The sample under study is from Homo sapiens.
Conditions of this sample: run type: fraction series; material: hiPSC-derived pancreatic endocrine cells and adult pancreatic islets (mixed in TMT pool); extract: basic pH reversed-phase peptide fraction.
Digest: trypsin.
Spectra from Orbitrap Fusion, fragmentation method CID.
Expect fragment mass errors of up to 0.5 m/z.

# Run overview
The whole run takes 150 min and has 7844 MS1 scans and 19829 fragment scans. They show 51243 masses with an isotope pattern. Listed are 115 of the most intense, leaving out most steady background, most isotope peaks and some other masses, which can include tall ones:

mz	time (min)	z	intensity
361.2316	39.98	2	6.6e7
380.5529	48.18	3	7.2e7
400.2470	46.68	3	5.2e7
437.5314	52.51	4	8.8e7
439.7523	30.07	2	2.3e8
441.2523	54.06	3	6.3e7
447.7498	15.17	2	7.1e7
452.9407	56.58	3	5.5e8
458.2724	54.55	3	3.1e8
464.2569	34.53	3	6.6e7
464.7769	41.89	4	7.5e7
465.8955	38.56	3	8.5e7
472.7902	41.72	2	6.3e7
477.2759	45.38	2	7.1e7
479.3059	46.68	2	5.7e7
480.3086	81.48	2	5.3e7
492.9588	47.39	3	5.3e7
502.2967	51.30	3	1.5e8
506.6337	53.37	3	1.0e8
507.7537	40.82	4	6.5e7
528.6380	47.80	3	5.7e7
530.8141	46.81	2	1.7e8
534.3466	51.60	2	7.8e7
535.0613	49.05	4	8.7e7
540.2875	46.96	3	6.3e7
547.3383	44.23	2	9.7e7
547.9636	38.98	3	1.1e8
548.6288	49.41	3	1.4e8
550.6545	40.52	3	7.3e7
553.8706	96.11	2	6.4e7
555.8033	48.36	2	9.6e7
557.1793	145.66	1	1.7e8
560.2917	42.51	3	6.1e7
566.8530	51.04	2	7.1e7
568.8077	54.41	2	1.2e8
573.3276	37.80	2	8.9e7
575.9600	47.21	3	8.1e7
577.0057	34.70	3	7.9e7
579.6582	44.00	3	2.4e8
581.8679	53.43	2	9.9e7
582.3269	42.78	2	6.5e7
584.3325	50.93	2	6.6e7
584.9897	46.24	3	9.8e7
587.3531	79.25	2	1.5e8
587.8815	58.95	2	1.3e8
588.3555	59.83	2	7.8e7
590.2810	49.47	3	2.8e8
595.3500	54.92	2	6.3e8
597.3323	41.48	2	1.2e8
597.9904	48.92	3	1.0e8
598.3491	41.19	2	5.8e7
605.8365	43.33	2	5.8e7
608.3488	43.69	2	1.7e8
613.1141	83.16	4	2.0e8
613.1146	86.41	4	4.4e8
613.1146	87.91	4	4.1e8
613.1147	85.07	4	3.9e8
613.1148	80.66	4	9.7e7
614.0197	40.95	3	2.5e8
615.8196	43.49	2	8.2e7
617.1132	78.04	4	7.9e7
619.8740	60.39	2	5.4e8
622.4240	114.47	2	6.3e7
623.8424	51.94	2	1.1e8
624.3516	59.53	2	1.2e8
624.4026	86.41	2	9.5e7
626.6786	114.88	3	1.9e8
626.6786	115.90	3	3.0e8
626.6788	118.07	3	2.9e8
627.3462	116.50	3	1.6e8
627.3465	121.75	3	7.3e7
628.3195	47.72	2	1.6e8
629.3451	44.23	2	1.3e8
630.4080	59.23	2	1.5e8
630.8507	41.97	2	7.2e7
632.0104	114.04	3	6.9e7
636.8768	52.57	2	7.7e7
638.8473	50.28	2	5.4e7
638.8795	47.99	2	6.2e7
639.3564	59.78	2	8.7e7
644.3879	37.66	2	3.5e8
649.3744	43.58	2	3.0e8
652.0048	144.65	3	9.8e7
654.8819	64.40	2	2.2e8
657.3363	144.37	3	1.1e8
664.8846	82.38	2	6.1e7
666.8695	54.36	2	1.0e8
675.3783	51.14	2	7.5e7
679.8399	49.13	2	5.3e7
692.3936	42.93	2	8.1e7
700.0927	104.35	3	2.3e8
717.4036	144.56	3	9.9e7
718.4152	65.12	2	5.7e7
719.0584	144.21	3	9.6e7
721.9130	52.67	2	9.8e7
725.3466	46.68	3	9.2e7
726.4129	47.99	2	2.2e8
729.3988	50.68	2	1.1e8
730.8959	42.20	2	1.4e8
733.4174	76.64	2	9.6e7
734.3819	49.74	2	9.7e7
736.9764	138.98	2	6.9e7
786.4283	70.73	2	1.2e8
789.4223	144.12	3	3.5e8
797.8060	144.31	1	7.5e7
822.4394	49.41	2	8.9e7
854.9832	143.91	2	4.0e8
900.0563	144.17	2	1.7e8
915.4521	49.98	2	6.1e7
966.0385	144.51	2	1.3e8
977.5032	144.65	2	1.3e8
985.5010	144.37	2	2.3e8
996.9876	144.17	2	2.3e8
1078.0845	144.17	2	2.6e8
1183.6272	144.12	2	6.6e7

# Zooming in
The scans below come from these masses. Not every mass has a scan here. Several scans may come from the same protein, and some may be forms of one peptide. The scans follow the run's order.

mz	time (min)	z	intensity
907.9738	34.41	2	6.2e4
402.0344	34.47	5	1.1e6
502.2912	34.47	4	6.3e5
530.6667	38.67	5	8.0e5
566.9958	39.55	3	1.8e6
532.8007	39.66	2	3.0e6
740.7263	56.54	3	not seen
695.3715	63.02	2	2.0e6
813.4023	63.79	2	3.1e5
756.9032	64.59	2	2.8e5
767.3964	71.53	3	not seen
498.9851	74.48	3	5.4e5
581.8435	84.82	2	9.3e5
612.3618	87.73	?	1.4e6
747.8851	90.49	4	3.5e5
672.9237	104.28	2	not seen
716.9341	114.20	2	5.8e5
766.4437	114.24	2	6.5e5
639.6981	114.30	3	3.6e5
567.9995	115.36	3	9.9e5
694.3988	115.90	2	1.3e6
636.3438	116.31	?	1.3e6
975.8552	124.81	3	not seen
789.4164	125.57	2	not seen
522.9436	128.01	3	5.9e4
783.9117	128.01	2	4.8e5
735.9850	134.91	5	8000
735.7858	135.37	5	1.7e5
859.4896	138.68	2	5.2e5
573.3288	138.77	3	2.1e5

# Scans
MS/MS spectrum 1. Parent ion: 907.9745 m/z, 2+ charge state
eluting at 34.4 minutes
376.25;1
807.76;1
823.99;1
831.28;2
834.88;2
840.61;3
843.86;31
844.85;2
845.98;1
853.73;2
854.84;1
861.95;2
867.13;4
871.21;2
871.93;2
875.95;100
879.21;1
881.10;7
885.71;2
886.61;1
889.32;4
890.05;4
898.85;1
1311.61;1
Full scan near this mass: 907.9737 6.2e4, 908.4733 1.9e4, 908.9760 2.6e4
Match: [TMT6plex]-STM[Oxidation]M[Oxidation]TQEQIQK[TMT6plex] - about even
From: Unconventional myosin-VI (MYO6, Q9UM54), if the peptide is right
Ions assigned: y1 (376.25), b9 (1311.61)

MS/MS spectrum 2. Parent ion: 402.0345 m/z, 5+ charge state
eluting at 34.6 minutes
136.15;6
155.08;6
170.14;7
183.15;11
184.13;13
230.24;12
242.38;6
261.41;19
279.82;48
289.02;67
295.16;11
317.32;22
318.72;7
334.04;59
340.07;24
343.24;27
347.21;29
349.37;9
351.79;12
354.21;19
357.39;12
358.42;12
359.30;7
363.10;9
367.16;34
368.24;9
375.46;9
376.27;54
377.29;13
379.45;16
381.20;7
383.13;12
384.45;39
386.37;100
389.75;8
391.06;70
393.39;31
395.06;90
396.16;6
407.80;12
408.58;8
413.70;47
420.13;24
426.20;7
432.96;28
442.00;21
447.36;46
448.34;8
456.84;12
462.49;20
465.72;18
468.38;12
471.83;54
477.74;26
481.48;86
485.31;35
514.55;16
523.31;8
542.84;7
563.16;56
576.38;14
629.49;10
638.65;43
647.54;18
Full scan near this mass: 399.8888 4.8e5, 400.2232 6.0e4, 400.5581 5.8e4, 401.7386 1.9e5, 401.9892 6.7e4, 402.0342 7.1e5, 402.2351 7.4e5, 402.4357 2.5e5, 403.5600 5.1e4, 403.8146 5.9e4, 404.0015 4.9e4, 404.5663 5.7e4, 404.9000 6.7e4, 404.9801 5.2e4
Match: [TMT6plex]-HK[TMT6plex]GTYFTHEAK[TMT6plex] - almost certain
From: Cell adhesion molecule 1 (CADM1, Q9BY67)
Ions assigned: y6^2 (481.48), y7^2 (563.16), y1 (376.27), y2 (447.36), b1 (367.16), b4^2 (442.00), b7^2 (647.54), y3 (576.38), b1^2 (184.13), y1+i (377.29), y4^2 (357.39), y5^2 (407.80), b1+i (368.24), b5^2 (523.31), y2+i (448.34), immonium Y (136.15)

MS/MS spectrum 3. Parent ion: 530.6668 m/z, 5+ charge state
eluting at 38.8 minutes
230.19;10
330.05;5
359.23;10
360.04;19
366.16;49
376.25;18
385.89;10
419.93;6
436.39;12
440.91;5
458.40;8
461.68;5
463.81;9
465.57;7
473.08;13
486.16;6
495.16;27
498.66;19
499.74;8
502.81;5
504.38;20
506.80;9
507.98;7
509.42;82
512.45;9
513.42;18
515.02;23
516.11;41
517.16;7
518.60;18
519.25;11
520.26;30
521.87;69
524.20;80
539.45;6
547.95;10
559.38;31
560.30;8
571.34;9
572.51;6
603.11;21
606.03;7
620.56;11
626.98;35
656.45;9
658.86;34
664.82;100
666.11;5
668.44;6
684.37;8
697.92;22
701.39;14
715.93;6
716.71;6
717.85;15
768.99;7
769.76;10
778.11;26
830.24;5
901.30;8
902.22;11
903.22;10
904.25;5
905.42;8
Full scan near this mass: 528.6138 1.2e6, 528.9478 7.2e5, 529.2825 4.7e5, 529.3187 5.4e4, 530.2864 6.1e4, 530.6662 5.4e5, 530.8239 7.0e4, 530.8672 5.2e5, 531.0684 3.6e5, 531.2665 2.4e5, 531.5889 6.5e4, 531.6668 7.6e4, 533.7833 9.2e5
Match: [TMT6plex]-NTNVNAMHQVTDSHTPC[Carbamidomethyl]HK[TMT6plex] - almost certain
From: Unconventional prefoldin RPB5 interactor 1 (URI1, O94763)
Ions assigned: y15^3 (664.82), y14^3 (626.98), b3 (559.38), b12^2 (778.11), y1 (376.25), y2 (513.42), y5^2 (436.39), b9^2 (620.56), y4^2 (385.89), y1-17 (359.23), y9^2 or y3-17 (656.45), b3+i (560.30), y8^2 (606.03)

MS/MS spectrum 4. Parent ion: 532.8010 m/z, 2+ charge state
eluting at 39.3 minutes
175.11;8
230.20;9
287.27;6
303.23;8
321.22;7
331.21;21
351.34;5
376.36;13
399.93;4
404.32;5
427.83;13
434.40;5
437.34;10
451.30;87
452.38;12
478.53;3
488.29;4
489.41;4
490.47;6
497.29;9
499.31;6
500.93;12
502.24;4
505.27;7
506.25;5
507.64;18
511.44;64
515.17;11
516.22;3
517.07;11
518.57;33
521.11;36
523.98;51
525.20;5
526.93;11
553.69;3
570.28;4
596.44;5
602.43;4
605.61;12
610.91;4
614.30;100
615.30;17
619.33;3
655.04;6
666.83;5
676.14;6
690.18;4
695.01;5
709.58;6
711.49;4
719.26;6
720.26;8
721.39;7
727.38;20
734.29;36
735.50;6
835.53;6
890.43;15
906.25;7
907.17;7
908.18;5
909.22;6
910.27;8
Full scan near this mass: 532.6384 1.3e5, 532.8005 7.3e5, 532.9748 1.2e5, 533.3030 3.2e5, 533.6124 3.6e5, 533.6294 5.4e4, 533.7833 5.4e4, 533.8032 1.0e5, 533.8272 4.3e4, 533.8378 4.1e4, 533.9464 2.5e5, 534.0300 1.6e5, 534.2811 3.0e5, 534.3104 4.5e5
Match: [TMT6plex]-TPADIYR - highly likely
From: Unconventional prefoldin RPB5 interactor 1 (URI1, O94763)
Ions assigned: b4 (614.30), y3 (451.30), parent-18^2 (523.98), y6 (734.29), b1 (331.21), b5 (727.38), b4+i (615.30), b6 (890.43), y3+i (452.38), a1 (303.23), y1 (175.11), y2-17 (321.22), b3 (499.31), y5-18 (619.33)

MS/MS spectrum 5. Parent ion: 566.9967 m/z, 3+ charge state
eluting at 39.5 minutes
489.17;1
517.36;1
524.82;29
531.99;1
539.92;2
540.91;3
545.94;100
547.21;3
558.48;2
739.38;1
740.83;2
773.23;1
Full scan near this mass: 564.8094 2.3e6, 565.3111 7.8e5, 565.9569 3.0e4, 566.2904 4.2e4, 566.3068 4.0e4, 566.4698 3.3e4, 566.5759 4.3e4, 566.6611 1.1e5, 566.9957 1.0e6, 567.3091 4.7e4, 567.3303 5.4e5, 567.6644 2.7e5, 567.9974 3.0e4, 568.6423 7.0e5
Match: [TMT6plex]-M[Oxidation]K[TMT6plex]LEM[Oxidation]EAK[TMT6plex] - about even
From: Unconventional myosin-VI (MYO6, Q9UM54), if the peptide is right
Ions assigned: no ion series assigned

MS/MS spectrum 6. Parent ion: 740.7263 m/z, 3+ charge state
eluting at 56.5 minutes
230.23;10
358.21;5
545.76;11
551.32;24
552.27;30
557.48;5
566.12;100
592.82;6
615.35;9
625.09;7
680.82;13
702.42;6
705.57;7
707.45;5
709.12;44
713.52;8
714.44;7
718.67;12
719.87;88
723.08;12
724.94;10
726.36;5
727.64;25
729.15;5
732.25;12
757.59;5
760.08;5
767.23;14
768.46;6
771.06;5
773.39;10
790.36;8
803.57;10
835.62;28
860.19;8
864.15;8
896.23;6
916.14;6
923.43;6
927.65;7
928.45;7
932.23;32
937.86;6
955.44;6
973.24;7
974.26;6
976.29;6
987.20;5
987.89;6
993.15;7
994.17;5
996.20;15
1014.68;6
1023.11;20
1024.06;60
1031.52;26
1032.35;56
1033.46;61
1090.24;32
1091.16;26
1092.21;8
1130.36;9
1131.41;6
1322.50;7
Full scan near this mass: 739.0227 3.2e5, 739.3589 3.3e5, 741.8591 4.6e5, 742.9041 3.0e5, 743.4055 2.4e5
Match: [TMT6plex]-QGSLSAK[TMT6plex]PPESEGFGDR - almost certain
From: Ankyrin repeat domain-containing protein 27 (ANKRD27, Q96NW4)
Ions assigned: b7^2 (566.12), y16^2 (932.23), y10 (1090.24), b12^2 (835.62), y10+i (1091.16), b10^2 (727.64), y5 (551.32), y7 (767.23), y10^2 (545.76), b6 (773.39), y13^2 (803.57), b4 (615.35), y14^2 (860.19), b13^2 (864.15), b14-18^2 (928.45), b5 (702.42), y8 (896.23), b1 (358.21), b11^2 (771.06), y12^2 (760.08)

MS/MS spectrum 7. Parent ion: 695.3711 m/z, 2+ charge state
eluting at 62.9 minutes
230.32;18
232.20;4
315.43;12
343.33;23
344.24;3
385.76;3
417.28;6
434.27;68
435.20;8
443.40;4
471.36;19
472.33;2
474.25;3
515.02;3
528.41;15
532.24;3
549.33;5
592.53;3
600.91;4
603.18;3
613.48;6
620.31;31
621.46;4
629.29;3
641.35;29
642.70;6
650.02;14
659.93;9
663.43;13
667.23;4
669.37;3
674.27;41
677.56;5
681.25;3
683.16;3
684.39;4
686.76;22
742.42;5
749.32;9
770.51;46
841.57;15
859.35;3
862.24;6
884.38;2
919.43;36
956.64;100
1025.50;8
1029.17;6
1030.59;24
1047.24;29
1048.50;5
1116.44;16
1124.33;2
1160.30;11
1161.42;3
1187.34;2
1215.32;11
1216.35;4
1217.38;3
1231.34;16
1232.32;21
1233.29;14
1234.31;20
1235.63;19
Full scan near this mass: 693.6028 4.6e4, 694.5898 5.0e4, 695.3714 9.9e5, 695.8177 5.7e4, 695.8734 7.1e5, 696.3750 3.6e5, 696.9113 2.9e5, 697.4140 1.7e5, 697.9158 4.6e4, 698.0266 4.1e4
Match: [TMT6plex]-LQGLEADC[Carbamidomethyl]VR - almost certain
From: Pre-B-cell leukemia transcription factor-interacting protein 1 (PBXIP1, Q96AQ6)
Ions assigned: b7 (956.64), y3 (434.27), b5 (770.51), y8 (919.43), y5 (620.31), b4 (641.35), y9-17 (1030.59), b1 (343.33), b2 (471.36), b3 (528.41), b6 (841.57), a1 (315.43), y6 (749.32), y3+i (435.20), y3-17 (417.28), a4 (613.48), y4 (549.33), y5+i (621.46), a2 (443.40), y4-17 (532.24), b2+i (472.33)

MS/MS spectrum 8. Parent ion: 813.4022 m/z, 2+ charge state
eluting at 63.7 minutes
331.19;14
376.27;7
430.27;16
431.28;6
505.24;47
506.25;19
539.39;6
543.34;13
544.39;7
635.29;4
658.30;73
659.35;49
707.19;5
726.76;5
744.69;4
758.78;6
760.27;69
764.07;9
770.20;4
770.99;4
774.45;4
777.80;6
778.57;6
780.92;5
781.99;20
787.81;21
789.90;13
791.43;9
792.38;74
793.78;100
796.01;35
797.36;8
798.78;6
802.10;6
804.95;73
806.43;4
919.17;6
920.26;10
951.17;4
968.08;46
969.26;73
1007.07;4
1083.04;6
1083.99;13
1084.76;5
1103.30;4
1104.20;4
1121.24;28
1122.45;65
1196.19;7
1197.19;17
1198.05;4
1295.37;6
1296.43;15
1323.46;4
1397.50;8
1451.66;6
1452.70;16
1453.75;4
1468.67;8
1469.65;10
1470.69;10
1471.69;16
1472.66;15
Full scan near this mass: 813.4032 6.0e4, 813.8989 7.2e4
Match: [TMT6plex]-TVLDFNSDSNER - almost certain
From: Thrombospondin type-1 domain-containing protein 7B (THSD7B, Q9C0I4)
Ions assigned: b4 (658.30), y4 (505.24), y4+i (506.25), b2 (430.27), b1 (331.19), b3 (543.34), b2+i (431.28), b11 (1451.66), y6 (707.19)

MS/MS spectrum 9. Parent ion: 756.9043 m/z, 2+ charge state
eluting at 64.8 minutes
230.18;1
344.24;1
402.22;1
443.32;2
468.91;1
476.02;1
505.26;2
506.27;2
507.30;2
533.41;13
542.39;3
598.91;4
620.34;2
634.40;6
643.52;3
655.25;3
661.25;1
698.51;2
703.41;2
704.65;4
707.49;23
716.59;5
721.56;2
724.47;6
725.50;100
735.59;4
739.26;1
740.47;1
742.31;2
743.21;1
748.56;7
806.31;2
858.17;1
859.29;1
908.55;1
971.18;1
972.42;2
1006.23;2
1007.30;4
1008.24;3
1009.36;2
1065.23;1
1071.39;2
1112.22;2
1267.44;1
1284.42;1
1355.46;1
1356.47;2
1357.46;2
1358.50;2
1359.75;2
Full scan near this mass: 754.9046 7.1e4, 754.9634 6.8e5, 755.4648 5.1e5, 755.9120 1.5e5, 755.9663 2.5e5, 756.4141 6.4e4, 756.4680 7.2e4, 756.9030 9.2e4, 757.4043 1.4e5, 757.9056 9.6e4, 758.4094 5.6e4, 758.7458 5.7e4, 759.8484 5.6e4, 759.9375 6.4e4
Match: [TMT6plex]-NVVLSGGSTM[Oxidation]FR - highly likely
From: Actin-related protein 3B (ACTR3B, Q9P1U1)
Ions assigned: b5-17 (725.50), b5-18 (724.47), b4 (655.25), b3 (542.39)

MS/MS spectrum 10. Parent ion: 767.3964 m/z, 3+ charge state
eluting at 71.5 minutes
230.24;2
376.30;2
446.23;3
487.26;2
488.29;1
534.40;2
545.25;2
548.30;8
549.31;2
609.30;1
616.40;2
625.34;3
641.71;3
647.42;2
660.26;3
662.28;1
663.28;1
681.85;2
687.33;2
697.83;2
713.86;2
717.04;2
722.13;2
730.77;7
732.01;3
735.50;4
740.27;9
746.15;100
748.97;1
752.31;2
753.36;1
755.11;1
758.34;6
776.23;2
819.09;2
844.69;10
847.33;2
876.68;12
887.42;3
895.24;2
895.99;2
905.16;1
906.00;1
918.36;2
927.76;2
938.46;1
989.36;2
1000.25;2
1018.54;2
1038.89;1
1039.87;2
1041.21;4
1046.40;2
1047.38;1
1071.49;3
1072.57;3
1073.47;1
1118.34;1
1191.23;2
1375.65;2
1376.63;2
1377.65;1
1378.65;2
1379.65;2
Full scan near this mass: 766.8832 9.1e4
Match: [TMT6plex]-TDK[TMT6plex]TM[Oxidation]TELEIDMNQR picked at isotope +1 - almost certain
From: Ubiquitin carboxyl-terminal hydrolase 5 (USP5, P45974)
Ions assigned: b11^2 (876.68), y12-18^2 or y12-17^2 (740.27), y4 (548.30), y6-18 (758.34), b2 (446.23), y13^2 (927.76), y8 (1018.54), y4+i (549.31), y6 (776.23), y11-17 (1378.65), y11-17+i (1379.65)

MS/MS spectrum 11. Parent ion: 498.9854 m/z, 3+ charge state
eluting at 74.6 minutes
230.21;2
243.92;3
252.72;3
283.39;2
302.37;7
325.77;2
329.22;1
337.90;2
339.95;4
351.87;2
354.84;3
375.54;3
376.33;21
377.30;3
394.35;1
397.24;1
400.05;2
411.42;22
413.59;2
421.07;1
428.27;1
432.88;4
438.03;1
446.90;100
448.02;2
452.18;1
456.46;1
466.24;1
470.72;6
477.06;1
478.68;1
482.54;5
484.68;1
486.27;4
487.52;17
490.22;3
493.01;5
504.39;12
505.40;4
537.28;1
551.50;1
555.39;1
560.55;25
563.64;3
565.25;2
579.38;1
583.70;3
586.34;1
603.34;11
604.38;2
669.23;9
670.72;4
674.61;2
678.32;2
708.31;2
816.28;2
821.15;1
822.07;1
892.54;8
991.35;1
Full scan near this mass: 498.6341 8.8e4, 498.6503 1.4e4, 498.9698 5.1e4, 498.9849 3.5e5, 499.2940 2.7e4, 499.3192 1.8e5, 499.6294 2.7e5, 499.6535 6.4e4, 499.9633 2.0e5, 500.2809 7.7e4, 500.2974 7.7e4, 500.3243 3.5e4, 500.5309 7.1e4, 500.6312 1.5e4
Match: [TMT6plex]-HIVELAVQK[TMT6plex] - almost certain
From: Ran-binding protein 6 (RANBP6, O60518)
Ions assigned: b6^2 (446.90), b8^2 (560.55), b5^2 (411.42), y1 (376.33), b7-18^2 (487.52), y2 (504.39), y3 (603.34), b6 (892.54), y3^2 (302.37), y2+i (505.40), y2-18 (486.27), b4^2 (354.84), y2^2 (252.72), y1+i (377.30), y4 (674.61), y3+i (604.38)

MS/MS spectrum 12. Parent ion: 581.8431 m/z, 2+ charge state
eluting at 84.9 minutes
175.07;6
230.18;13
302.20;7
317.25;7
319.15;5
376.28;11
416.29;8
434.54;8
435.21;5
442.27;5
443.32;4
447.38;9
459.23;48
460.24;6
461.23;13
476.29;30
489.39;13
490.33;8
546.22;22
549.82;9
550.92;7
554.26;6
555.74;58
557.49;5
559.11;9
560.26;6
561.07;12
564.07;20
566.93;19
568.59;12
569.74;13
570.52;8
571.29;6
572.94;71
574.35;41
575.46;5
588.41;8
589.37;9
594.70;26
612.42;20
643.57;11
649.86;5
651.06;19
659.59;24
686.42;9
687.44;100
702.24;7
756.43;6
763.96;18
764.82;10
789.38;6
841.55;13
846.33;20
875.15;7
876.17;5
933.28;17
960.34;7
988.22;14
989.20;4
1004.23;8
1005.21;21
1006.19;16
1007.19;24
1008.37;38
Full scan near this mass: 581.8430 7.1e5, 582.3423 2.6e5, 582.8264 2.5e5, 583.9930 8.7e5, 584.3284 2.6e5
Match: [TMT6plex]-SGSLLPGFR - almost certain
From: Thrombospondin type-1 domain-containing protein 7B (THSD7B, Q9C0I4)
Ions assigned: b5 (687.44), parent-18^2 (572.94), y4-17 (459.23), b4 (574.35), y4 (476.29), b7 (841.55), b3 (461.23), y5 (589.37), b1 (317.25), y1 (175.07), y7 (789.38), y4-17+i (460.24), b4+i (575.46)

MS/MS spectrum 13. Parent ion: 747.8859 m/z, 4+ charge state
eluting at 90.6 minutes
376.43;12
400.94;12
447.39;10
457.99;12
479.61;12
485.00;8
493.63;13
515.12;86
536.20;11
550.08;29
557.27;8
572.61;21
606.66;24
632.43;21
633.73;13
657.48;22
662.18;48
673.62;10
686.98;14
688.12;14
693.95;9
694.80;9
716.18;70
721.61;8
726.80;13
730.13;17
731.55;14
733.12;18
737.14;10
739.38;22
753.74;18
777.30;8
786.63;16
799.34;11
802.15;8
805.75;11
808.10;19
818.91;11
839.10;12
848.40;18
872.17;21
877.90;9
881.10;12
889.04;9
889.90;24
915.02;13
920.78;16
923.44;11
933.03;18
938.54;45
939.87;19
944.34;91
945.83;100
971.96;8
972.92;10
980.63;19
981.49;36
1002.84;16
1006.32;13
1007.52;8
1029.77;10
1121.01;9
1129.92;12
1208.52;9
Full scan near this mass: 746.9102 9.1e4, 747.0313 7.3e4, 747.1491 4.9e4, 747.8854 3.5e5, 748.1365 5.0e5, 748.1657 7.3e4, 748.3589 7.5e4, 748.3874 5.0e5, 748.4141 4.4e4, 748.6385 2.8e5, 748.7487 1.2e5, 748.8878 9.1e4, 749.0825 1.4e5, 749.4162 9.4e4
Match: [TMT6plex]-TSRPENAIIYNNNEDFQVGQAK[TMT6plex] with a sodium ion in place of a proton (+21.982 Da); the site is not settled - highly likely
From: Transketolase (TKT, P29401)
Ions assigned: y14^2 (945.83), b8^2 (550.08), y13^2 (889.90), y4 (632.43), y12^2 (808.10), y15^2 (1002.84), y5 (731.55), y1 (376.43), b17^2 (1129.92), b5^2 (400.94), b6^2 (457.99), b14^2 (923.44), y2 (447.39), y10^2 (693.95), b12^2 (802.15)

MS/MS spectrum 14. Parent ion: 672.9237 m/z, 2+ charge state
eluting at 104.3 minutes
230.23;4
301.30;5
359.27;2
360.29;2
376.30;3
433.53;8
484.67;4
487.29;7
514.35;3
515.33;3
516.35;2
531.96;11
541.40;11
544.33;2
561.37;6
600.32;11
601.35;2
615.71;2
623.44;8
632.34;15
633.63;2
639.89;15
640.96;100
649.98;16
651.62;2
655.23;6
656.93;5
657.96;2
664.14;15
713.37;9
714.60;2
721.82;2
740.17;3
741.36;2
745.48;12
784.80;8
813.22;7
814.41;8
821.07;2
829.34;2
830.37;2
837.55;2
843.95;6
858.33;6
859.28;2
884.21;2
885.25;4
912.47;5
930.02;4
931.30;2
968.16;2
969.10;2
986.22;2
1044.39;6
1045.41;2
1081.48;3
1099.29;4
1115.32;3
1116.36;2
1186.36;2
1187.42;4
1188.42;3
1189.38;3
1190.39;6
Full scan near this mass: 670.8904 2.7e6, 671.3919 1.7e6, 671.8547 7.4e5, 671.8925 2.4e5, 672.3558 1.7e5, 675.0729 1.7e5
Match: [TMT6plex]-AWLLAQGK[TMT6plex] - almost certain
From: Chromatin remodeling regulator CECR2 (CECR2, Q9BXF3)
Ions assigned: parent-18^2 (664.14), y4 (632.34), y5 (745.48), b3 (600.32), b4 (713.37), b2 (487.29), y3 (561.37), b6 (912.47), b1 (301.30), y1 (376.30), y3-17 (544.33), b3+i (601.35)

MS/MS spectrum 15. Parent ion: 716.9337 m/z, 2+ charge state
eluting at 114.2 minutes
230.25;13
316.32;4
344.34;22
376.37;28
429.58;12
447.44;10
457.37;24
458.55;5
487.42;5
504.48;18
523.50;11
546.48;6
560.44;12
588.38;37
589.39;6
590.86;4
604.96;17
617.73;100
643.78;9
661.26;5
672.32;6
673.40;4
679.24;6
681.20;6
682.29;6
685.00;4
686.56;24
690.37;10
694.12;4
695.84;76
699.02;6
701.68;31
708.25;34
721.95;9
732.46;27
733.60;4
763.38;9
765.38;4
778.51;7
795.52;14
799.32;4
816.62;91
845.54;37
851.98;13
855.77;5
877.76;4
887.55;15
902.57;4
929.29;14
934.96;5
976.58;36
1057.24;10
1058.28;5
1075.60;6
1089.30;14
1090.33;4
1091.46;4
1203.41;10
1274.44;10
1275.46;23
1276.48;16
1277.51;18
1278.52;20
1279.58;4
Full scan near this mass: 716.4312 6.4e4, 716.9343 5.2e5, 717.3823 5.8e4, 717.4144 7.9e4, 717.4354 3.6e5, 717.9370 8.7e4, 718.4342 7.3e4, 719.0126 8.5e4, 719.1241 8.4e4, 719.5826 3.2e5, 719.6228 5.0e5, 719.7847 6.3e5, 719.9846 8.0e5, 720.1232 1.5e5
Match: [TMT6plex]-NLMIDIQK[TMT6plex] - almost certain
From: Cell adhesion molecule 1 (CADM1, Q9BY67)
Ions assigned: y3 (617.73), b5 (816.62), b3 (588.38), y5 (845.54), y6 (976.58), parent-18^2 (708.25), b4 (701.68), y1 (376.37), y4 (732.46), b2 (457.37), b1 (344.34), y2 (504.48), a3 (560.44), b3+i (589.39), y2-17 (487.42), b2+i (458.55), a1 (316.32), y4+i (733.60)

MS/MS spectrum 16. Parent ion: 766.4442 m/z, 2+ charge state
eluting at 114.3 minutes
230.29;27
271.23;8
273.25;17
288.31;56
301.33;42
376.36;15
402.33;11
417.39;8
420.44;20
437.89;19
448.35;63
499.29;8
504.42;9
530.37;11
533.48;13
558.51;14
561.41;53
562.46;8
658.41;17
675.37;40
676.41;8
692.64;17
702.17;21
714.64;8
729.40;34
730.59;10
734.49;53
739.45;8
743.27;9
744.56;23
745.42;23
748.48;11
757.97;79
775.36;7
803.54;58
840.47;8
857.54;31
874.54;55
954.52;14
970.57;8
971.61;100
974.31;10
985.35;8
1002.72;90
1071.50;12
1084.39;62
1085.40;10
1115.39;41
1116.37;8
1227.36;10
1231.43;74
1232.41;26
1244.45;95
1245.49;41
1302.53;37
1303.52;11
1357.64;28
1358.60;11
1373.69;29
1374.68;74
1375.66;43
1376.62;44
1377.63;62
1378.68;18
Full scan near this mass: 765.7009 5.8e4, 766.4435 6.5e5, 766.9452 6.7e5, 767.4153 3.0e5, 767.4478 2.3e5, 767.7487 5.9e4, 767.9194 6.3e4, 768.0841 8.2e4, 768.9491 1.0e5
Match: [TMT6plex]-AFLNQAQIELR - almost certain
From: Dual specificity tyrosine-phosphorylation-regulated kinase 1B (DYRK1B, Q9Y463)
Ions assigned: y8 (971.61), b7 (1002.72), y10 (1231.43), b2 (448.35), y9 (1084.39), b5 (803.54), y2 (288.31), b6 (874.54), b3 (561.41), b1 (301.33), b4 (675.37), y6 (729.40), y7 (857.54), b10 (1357.64), y10+i (1232.41), a2 or y7-18^2 (420.44), y5 or b4-17 (658.41), a1 (273.25), y8-17 (954.52), a3 (533.48), y4 (530.37), b10+i (1358.60), y9+i (1085.40), y6+i (730.59), y7-17 (840.47), b4+i (676.41), b3+i (562.46), y3 (417.39), b7-17 (985.35), y2-17 (271.23), a5 (775.36)

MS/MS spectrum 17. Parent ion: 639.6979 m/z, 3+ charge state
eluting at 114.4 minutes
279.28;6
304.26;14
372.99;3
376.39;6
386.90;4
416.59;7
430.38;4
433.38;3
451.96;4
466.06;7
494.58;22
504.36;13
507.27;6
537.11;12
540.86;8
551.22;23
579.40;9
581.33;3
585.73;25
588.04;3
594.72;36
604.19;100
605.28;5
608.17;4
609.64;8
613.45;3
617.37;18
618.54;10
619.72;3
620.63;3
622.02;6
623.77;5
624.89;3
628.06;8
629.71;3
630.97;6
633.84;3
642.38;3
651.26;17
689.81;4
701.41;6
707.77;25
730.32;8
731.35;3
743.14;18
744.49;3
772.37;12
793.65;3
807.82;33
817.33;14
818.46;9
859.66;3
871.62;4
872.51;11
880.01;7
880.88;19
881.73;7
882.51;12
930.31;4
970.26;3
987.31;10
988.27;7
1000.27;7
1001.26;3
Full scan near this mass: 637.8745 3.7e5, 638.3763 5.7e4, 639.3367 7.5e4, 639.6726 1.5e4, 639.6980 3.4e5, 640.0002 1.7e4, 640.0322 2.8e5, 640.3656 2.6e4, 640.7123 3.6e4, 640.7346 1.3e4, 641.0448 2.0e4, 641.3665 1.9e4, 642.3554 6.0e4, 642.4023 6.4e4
Match: [TMT6plex]-RIIC[Carbamidomethyl]SAGLSLLAEER - almost certain
From: N-terminal Xaa-Pro-Lys N-methyltransferase 1 (NTMT1, Q9BV86)
Ions assigned: b9^2 (594.72), b13^2 (807.82), b9-17^2 or b9-18^2 (585.73), b11^2 (707.77), b8^2 (551.22), y9^2 or b7^2 (494.58), y5 (617.37), b12^2 (743.14), b10^2 (651.26), y2 (304.26), y7 (817.33), y4 (504.36), b4 (772.37), y9 or b7 (987.31), y7+i (818.46), y6 (730.32), y6+i (731.35)

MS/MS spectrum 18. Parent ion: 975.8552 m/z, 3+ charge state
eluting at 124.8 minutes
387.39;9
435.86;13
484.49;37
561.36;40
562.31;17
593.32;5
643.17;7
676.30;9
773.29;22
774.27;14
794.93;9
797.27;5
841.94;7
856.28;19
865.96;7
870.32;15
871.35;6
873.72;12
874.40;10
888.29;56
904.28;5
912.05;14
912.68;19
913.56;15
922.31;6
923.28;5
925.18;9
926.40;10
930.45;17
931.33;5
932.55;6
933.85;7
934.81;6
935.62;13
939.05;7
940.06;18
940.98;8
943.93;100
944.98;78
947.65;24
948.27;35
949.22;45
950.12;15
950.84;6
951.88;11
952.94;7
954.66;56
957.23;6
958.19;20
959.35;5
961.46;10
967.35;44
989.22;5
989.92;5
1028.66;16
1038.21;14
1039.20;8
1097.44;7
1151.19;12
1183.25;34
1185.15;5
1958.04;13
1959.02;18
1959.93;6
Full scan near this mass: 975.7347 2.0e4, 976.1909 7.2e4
Match: [TMT6plex]-RM[Oxidation]QSLQPVVSC[Carbamidomethyl]GWLAPPPN[Deamidated]GQK[TMT6plex] - more likely than not; else [TMT6plex]-RMQSLQP[Oxidation]VVSC[Carbamidomethyl]GWLAPPPN[Deamidated]GQK[TMT6plex] - less likely
The fragments leave the site open.
From: Sushi domain-containing protein 2 (SUSD2, Q9UGT4)
Ions assigned (first sequence): b13^2 (888.29), y7-18 (949.22), y7 (967.35), y3 (561.36), y7^2 (484.49), b19^2 (1183.25), y5 (773.29), b15 (1959.02), y3+i (562.31), b16^2 (1028.66), y6 (870.32), y7-18+i (950.12), y8 (1038.21), y5+i (774.27), y6^2 (435.86), b14-18^2 (935.62), a6 (961.46), b12^2 (794.93), y4 (676.30), y5^2 (387.39), y8+i (1039.20), b3-18 (643.17), b15+i (1959.93), y6+i (871.35), b8^2 (593.32), b6 (989.22)

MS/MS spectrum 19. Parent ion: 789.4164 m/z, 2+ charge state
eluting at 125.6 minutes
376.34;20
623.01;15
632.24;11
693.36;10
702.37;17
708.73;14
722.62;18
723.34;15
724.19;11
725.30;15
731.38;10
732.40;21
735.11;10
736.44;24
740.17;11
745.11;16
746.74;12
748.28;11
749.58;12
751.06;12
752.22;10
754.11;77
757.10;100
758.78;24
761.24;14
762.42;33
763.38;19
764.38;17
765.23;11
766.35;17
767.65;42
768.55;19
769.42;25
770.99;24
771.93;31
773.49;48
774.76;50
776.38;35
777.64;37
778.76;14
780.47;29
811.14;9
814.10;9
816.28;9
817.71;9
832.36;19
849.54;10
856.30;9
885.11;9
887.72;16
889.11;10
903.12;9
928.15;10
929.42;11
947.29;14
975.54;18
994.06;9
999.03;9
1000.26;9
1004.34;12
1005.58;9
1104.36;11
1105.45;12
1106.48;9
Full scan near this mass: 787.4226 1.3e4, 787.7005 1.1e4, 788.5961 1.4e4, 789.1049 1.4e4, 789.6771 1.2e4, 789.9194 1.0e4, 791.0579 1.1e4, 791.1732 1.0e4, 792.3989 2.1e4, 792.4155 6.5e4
Match: none found

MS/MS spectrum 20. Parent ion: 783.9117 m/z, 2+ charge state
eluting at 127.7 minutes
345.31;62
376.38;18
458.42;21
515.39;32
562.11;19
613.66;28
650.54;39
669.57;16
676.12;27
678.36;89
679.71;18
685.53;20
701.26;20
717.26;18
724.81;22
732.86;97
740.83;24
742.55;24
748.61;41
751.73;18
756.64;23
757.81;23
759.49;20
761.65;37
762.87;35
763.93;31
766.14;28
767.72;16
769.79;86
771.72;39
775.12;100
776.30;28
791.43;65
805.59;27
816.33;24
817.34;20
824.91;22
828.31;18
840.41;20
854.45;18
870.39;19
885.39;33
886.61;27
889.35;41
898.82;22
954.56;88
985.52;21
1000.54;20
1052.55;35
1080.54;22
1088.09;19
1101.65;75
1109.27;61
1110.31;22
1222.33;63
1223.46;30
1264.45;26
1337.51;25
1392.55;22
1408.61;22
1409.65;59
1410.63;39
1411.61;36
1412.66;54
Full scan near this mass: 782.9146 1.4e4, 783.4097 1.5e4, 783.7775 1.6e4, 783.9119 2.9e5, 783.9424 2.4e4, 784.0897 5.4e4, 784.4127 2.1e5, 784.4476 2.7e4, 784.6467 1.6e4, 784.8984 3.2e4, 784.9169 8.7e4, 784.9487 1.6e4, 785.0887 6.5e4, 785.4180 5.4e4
Match: [TMT6plex]-DLGYIYFYQR - almost certain
From: Ubiquitin carboxyl-terminal hydrolase 5 (USP5, P45974)
Ions assigned: parent-18^2 (775.12), b4 (678.36), b6 (954.56), b7 (1101.65), b5 (791.43), b1 (345.31), y8 (1109.27), y6 (889.35), y7 (1052.55), b3 (515.39), b9 (1392.55), y8+i (1110.31), b2 (458.42)

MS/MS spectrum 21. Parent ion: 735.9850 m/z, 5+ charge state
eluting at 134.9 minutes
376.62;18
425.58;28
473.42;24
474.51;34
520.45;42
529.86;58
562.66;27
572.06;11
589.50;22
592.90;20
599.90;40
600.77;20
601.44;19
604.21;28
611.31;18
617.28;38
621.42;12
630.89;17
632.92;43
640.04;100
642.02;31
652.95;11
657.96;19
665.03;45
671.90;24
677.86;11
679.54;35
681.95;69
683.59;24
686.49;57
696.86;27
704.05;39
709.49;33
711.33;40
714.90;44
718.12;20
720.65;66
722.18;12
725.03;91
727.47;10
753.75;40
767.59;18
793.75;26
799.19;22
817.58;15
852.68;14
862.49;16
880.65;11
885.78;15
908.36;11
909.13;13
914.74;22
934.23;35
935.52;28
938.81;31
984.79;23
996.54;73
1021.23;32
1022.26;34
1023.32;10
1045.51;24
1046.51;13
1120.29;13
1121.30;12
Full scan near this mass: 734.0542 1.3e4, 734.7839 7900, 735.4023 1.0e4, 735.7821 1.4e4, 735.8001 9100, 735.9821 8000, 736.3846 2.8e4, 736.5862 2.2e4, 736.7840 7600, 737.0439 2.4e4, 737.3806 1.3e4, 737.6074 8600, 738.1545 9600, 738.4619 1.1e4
Match: [TMT6plex]-FK[TMT6plex]DSIQTLGHVDSSGQVHC[Carbamidomethyl]VSPLLYESGR picked at isotope +1 - more likely than not; else [TMT6plex]-FK[TMT6plex]DSIQTLGHVDSSGQ[Deamidated]VHC[Carbamidomethyl]VSPLLYESGR - less likely
A deamidated peptide is hard to tell from a heavier isotope of the unmodified one.
From: Sushi domain-containing protein 2 (SUSD2, Q9UGT4)
Ions assigned (first sequence): b7^2 (640.04), b9^2 (725.03), b16^3 (720.65), b17^3 (753.75), y12^2 (709.49), y17^2 (938.81), b3^2 (425.58), y19^2 (1045.51), b23^3 (984.79), b21^3 (914.74), b6^2 (589.50), y5 (611.31), b19^3 (852.68)

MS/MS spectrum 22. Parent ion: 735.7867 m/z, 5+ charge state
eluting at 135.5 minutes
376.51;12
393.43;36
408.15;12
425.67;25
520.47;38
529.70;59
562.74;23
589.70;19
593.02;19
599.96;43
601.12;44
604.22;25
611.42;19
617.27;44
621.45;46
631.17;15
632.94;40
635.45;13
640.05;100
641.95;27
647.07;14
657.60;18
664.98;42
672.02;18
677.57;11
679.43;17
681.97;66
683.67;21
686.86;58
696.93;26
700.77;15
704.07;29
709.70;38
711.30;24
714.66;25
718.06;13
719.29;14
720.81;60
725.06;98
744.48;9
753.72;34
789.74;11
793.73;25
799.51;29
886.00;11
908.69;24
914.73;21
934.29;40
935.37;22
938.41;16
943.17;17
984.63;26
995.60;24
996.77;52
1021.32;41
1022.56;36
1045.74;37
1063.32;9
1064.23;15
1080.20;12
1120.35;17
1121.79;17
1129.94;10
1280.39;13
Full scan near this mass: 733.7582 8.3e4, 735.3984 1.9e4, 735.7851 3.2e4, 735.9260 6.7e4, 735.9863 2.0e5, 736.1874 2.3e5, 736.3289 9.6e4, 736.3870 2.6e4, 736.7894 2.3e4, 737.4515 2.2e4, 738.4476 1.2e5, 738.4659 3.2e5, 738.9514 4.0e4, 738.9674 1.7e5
Match: [TMT6plex]-FK[TMT6plex]DSIQTLGHVDSSGQVHC[Carbamidomethyl]VSPLLYESGR - almost certain
From: Sushi domain-containing protein 2 (SUSD2, Q9UGT4)
Ions assigned: b7^2 (640.05), b9^2 (725.06), y9 (1021.32), y8 (934.29), y19^2 (1045.74), b17^3 (753.72), y8+i (935.37), b21^3 (914.73), b6^2 (589.70), y5 (611.42), y17^2 (938.41), b16^2 (1080.20), b17^2 (1129.94)

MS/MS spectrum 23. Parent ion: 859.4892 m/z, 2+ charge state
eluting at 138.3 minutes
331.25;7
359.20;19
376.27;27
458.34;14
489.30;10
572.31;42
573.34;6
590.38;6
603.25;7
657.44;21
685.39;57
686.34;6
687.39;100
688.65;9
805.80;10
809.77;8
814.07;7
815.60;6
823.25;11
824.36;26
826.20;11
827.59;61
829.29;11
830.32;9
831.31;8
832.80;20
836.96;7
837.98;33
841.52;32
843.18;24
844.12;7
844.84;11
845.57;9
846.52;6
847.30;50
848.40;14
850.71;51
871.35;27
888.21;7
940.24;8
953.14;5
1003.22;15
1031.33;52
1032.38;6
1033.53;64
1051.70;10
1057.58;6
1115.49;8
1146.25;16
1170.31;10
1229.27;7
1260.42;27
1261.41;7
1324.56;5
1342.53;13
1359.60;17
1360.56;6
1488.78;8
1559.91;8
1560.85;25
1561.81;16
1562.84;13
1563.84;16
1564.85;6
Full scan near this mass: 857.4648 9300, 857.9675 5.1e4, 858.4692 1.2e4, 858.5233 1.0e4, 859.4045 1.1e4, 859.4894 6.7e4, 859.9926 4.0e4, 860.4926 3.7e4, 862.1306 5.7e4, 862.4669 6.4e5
Match: [TMT6plex]-EVNLWC[Carbamidomethyl]PTLK[TMT6plex] - almost certain
From: SWI/SNF-related matrix-associated actin-dependent regulator of chromatin subfamily A containing DEAD/H box 1 (SMARCAD1, Q9H4L7)
Ions assigned: y4 (687.39), y6 (1033.53), b4 (685.39), b6 (1031.33), parent-18^2 (850.71), y5 (847.30), b3 (572.31), y1 (376.27), b5 (871.35), y8 (1260.42), a4 (657.44), b1 (359.20), y9 (1359.60), b2 (458.34), y5+i (848.40), b9 (1342.53), y2 (489.30), y8+i (1261.41), a1 (331.25), b4+i (686.34), y9+i (1360.56), y3 (590.38), b6+i (1032.38), b9-18 (1324.56)

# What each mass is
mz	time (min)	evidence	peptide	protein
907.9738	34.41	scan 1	[TMT6plex]-STM[Oxidation]M[Oxidation]TQEQIQK[TMT6plex] (uncertain)	MYO6, if the peptide is right
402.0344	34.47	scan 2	[TMT6plex]-HK[TMT6plex]GTYFTHEAK[TMT6plex]	CADM1
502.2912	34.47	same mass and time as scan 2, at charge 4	[TMT6plex]-HK[TMT6plex]GTYFTHEAK[TMT6plex]	CADM1
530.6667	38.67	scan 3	[TMT6plex]-NTNVNAMHQVTDSHTPC[Carbamidomethyl]HK[TMT6plex]	URI1
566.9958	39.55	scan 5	[TMT6plex]-M[Oxidation]K[TMT6plex]LEM[Oxidation]EAK[TMT6plex] (uncertain)	MYO6, if the peptide is right
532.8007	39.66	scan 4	[TMT6plex]-TPADIYR	URI1
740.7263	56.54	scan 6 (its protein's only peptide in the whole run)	[TMT6plex]-QGSLSAK[TMT6plex]PPESEGFGDR	ANKRD27 (rests on one peptide)
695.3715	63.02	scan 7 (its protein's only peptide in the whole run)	[TMT6plex]-LQGLEADC[Carbamidomethyl]VR	PBXIP1 (rests on one peptide)
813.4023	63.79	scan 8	[TMT6plex]-TVLDFNSDSNER	THSD7B
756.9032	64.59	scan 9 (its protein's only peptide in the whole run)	[TMT6plex]-NVVLSGGSTM[Oxidation]FR	ACTR3B (rests on one peptide)
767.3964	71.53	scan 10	[TMT6plex]-TDK[TMT6plex]TM[Oxidation]TELEIDMNQR picked at isotope +1	USP5
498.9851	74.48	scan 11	[TMT6plex]-HIVELAVQK[TMT6plex]	RANBP6
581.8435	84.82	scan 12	[TMT6plex]-SGSLLPGFR	THSD7B
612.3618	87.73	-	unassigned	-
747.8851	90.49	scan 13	[TMT6plex]-TSRPENAIIYNNNEDFQVGQAK[TMT6plex] and a sodium ion in place of a proton (+21.982 Da), position not fixed by the fragments	TKT
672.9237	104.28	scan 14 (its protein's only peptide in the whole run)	[TMT6plex]-AWLLAQGK[TMT6plex]	CECR2 (rests on one peptide)
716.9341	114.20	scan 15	[TMT6plex]-NLMIDIQK[TMT6plex]	CADM1
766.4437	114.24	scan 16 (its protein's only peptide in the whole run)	[TMT6plex]-AFLNQAQIELR	DYRK1B (rests on one peptide)
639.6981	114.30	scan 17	[TMT6plex]-RIIC[Carbamidomethyl]SAGLSLLAEER	NTMT1
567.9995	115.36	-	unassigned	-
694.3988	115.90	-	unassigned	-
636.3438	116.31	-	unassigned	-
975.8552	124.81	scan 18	[TMT6plex]-RM[Oxidation]QSLQPVVSC[Carbamidomethyl]GWLAPPPN[Deamidated]GQK[TMT6plex] (site uncertain)	SUSD2
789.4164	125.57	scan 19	unassigned	-
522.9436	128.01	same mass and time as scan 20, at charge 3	[TMT6plex]-DLGYIYFYQR	USP5
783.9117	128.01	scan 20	[TMT6plex]-DLGYIYFYQR	USP5
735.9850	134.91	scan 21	[TMT6plex]-FK[TMT6plex]DSIQTLGHVDSSGQVHC[Carbamidomethyl]VSPLLYESGR picked at isotope +1 (uncertain)	SUSD2
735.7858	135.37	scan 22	[TMT6plex]-FK[TMT6plex]DSIQTLGHVDSSGQVHC[Carbamidomethyl]VSPLLYESGR	SUSD2
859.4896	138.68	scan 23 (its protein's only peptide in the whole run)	[TMT6plex]-EVNLWC[Carbamidomethyl]PTLK[TMT6plex]	SMARCAD1 (rests on one peptide)
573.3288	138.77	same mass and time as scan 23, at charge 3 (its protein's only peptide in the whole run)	[TMT6plex]-EVNLWC[Carbamidomethyl]PTLK[TMT6plex]	SMARCAD1 (rests on one peptide)

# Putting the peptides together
- Scans 2 and 15: 2 peptides of Cell adhesion molecule 1 (CADM1, Q9BY67). These scans cover residues 146-153 and 402-412 of its 442 residues.
- Scans 3 and 4: 2 peptides of Unconventional prefoldin RPB5 interactor 1 (URI1, O94763). These scans cover residues 252-270 and 387-393 of its 535 residues.
- Scans 8 and 12: 2 peptides of Thrombospondin type-1 domain-containing protein 7B (THSD7B, Q9C0I4). These scans cover residues 265-276 and 354-362 of its 1606 residues.
- Scans 10 and 20: 2 peptides of Ubiquitin carboxyl-terminal hydrolase 5 (USP5, P45974). These scans cover residues 289-303 and 846-855 of its 858 residues.
- Scans 18, 21 and 22: 2 peptides of Sushi domain-containing protein 2 (SUSD2, Q9UGT4). These scans cover residues 97-125 and 715-736 of its 822 residues.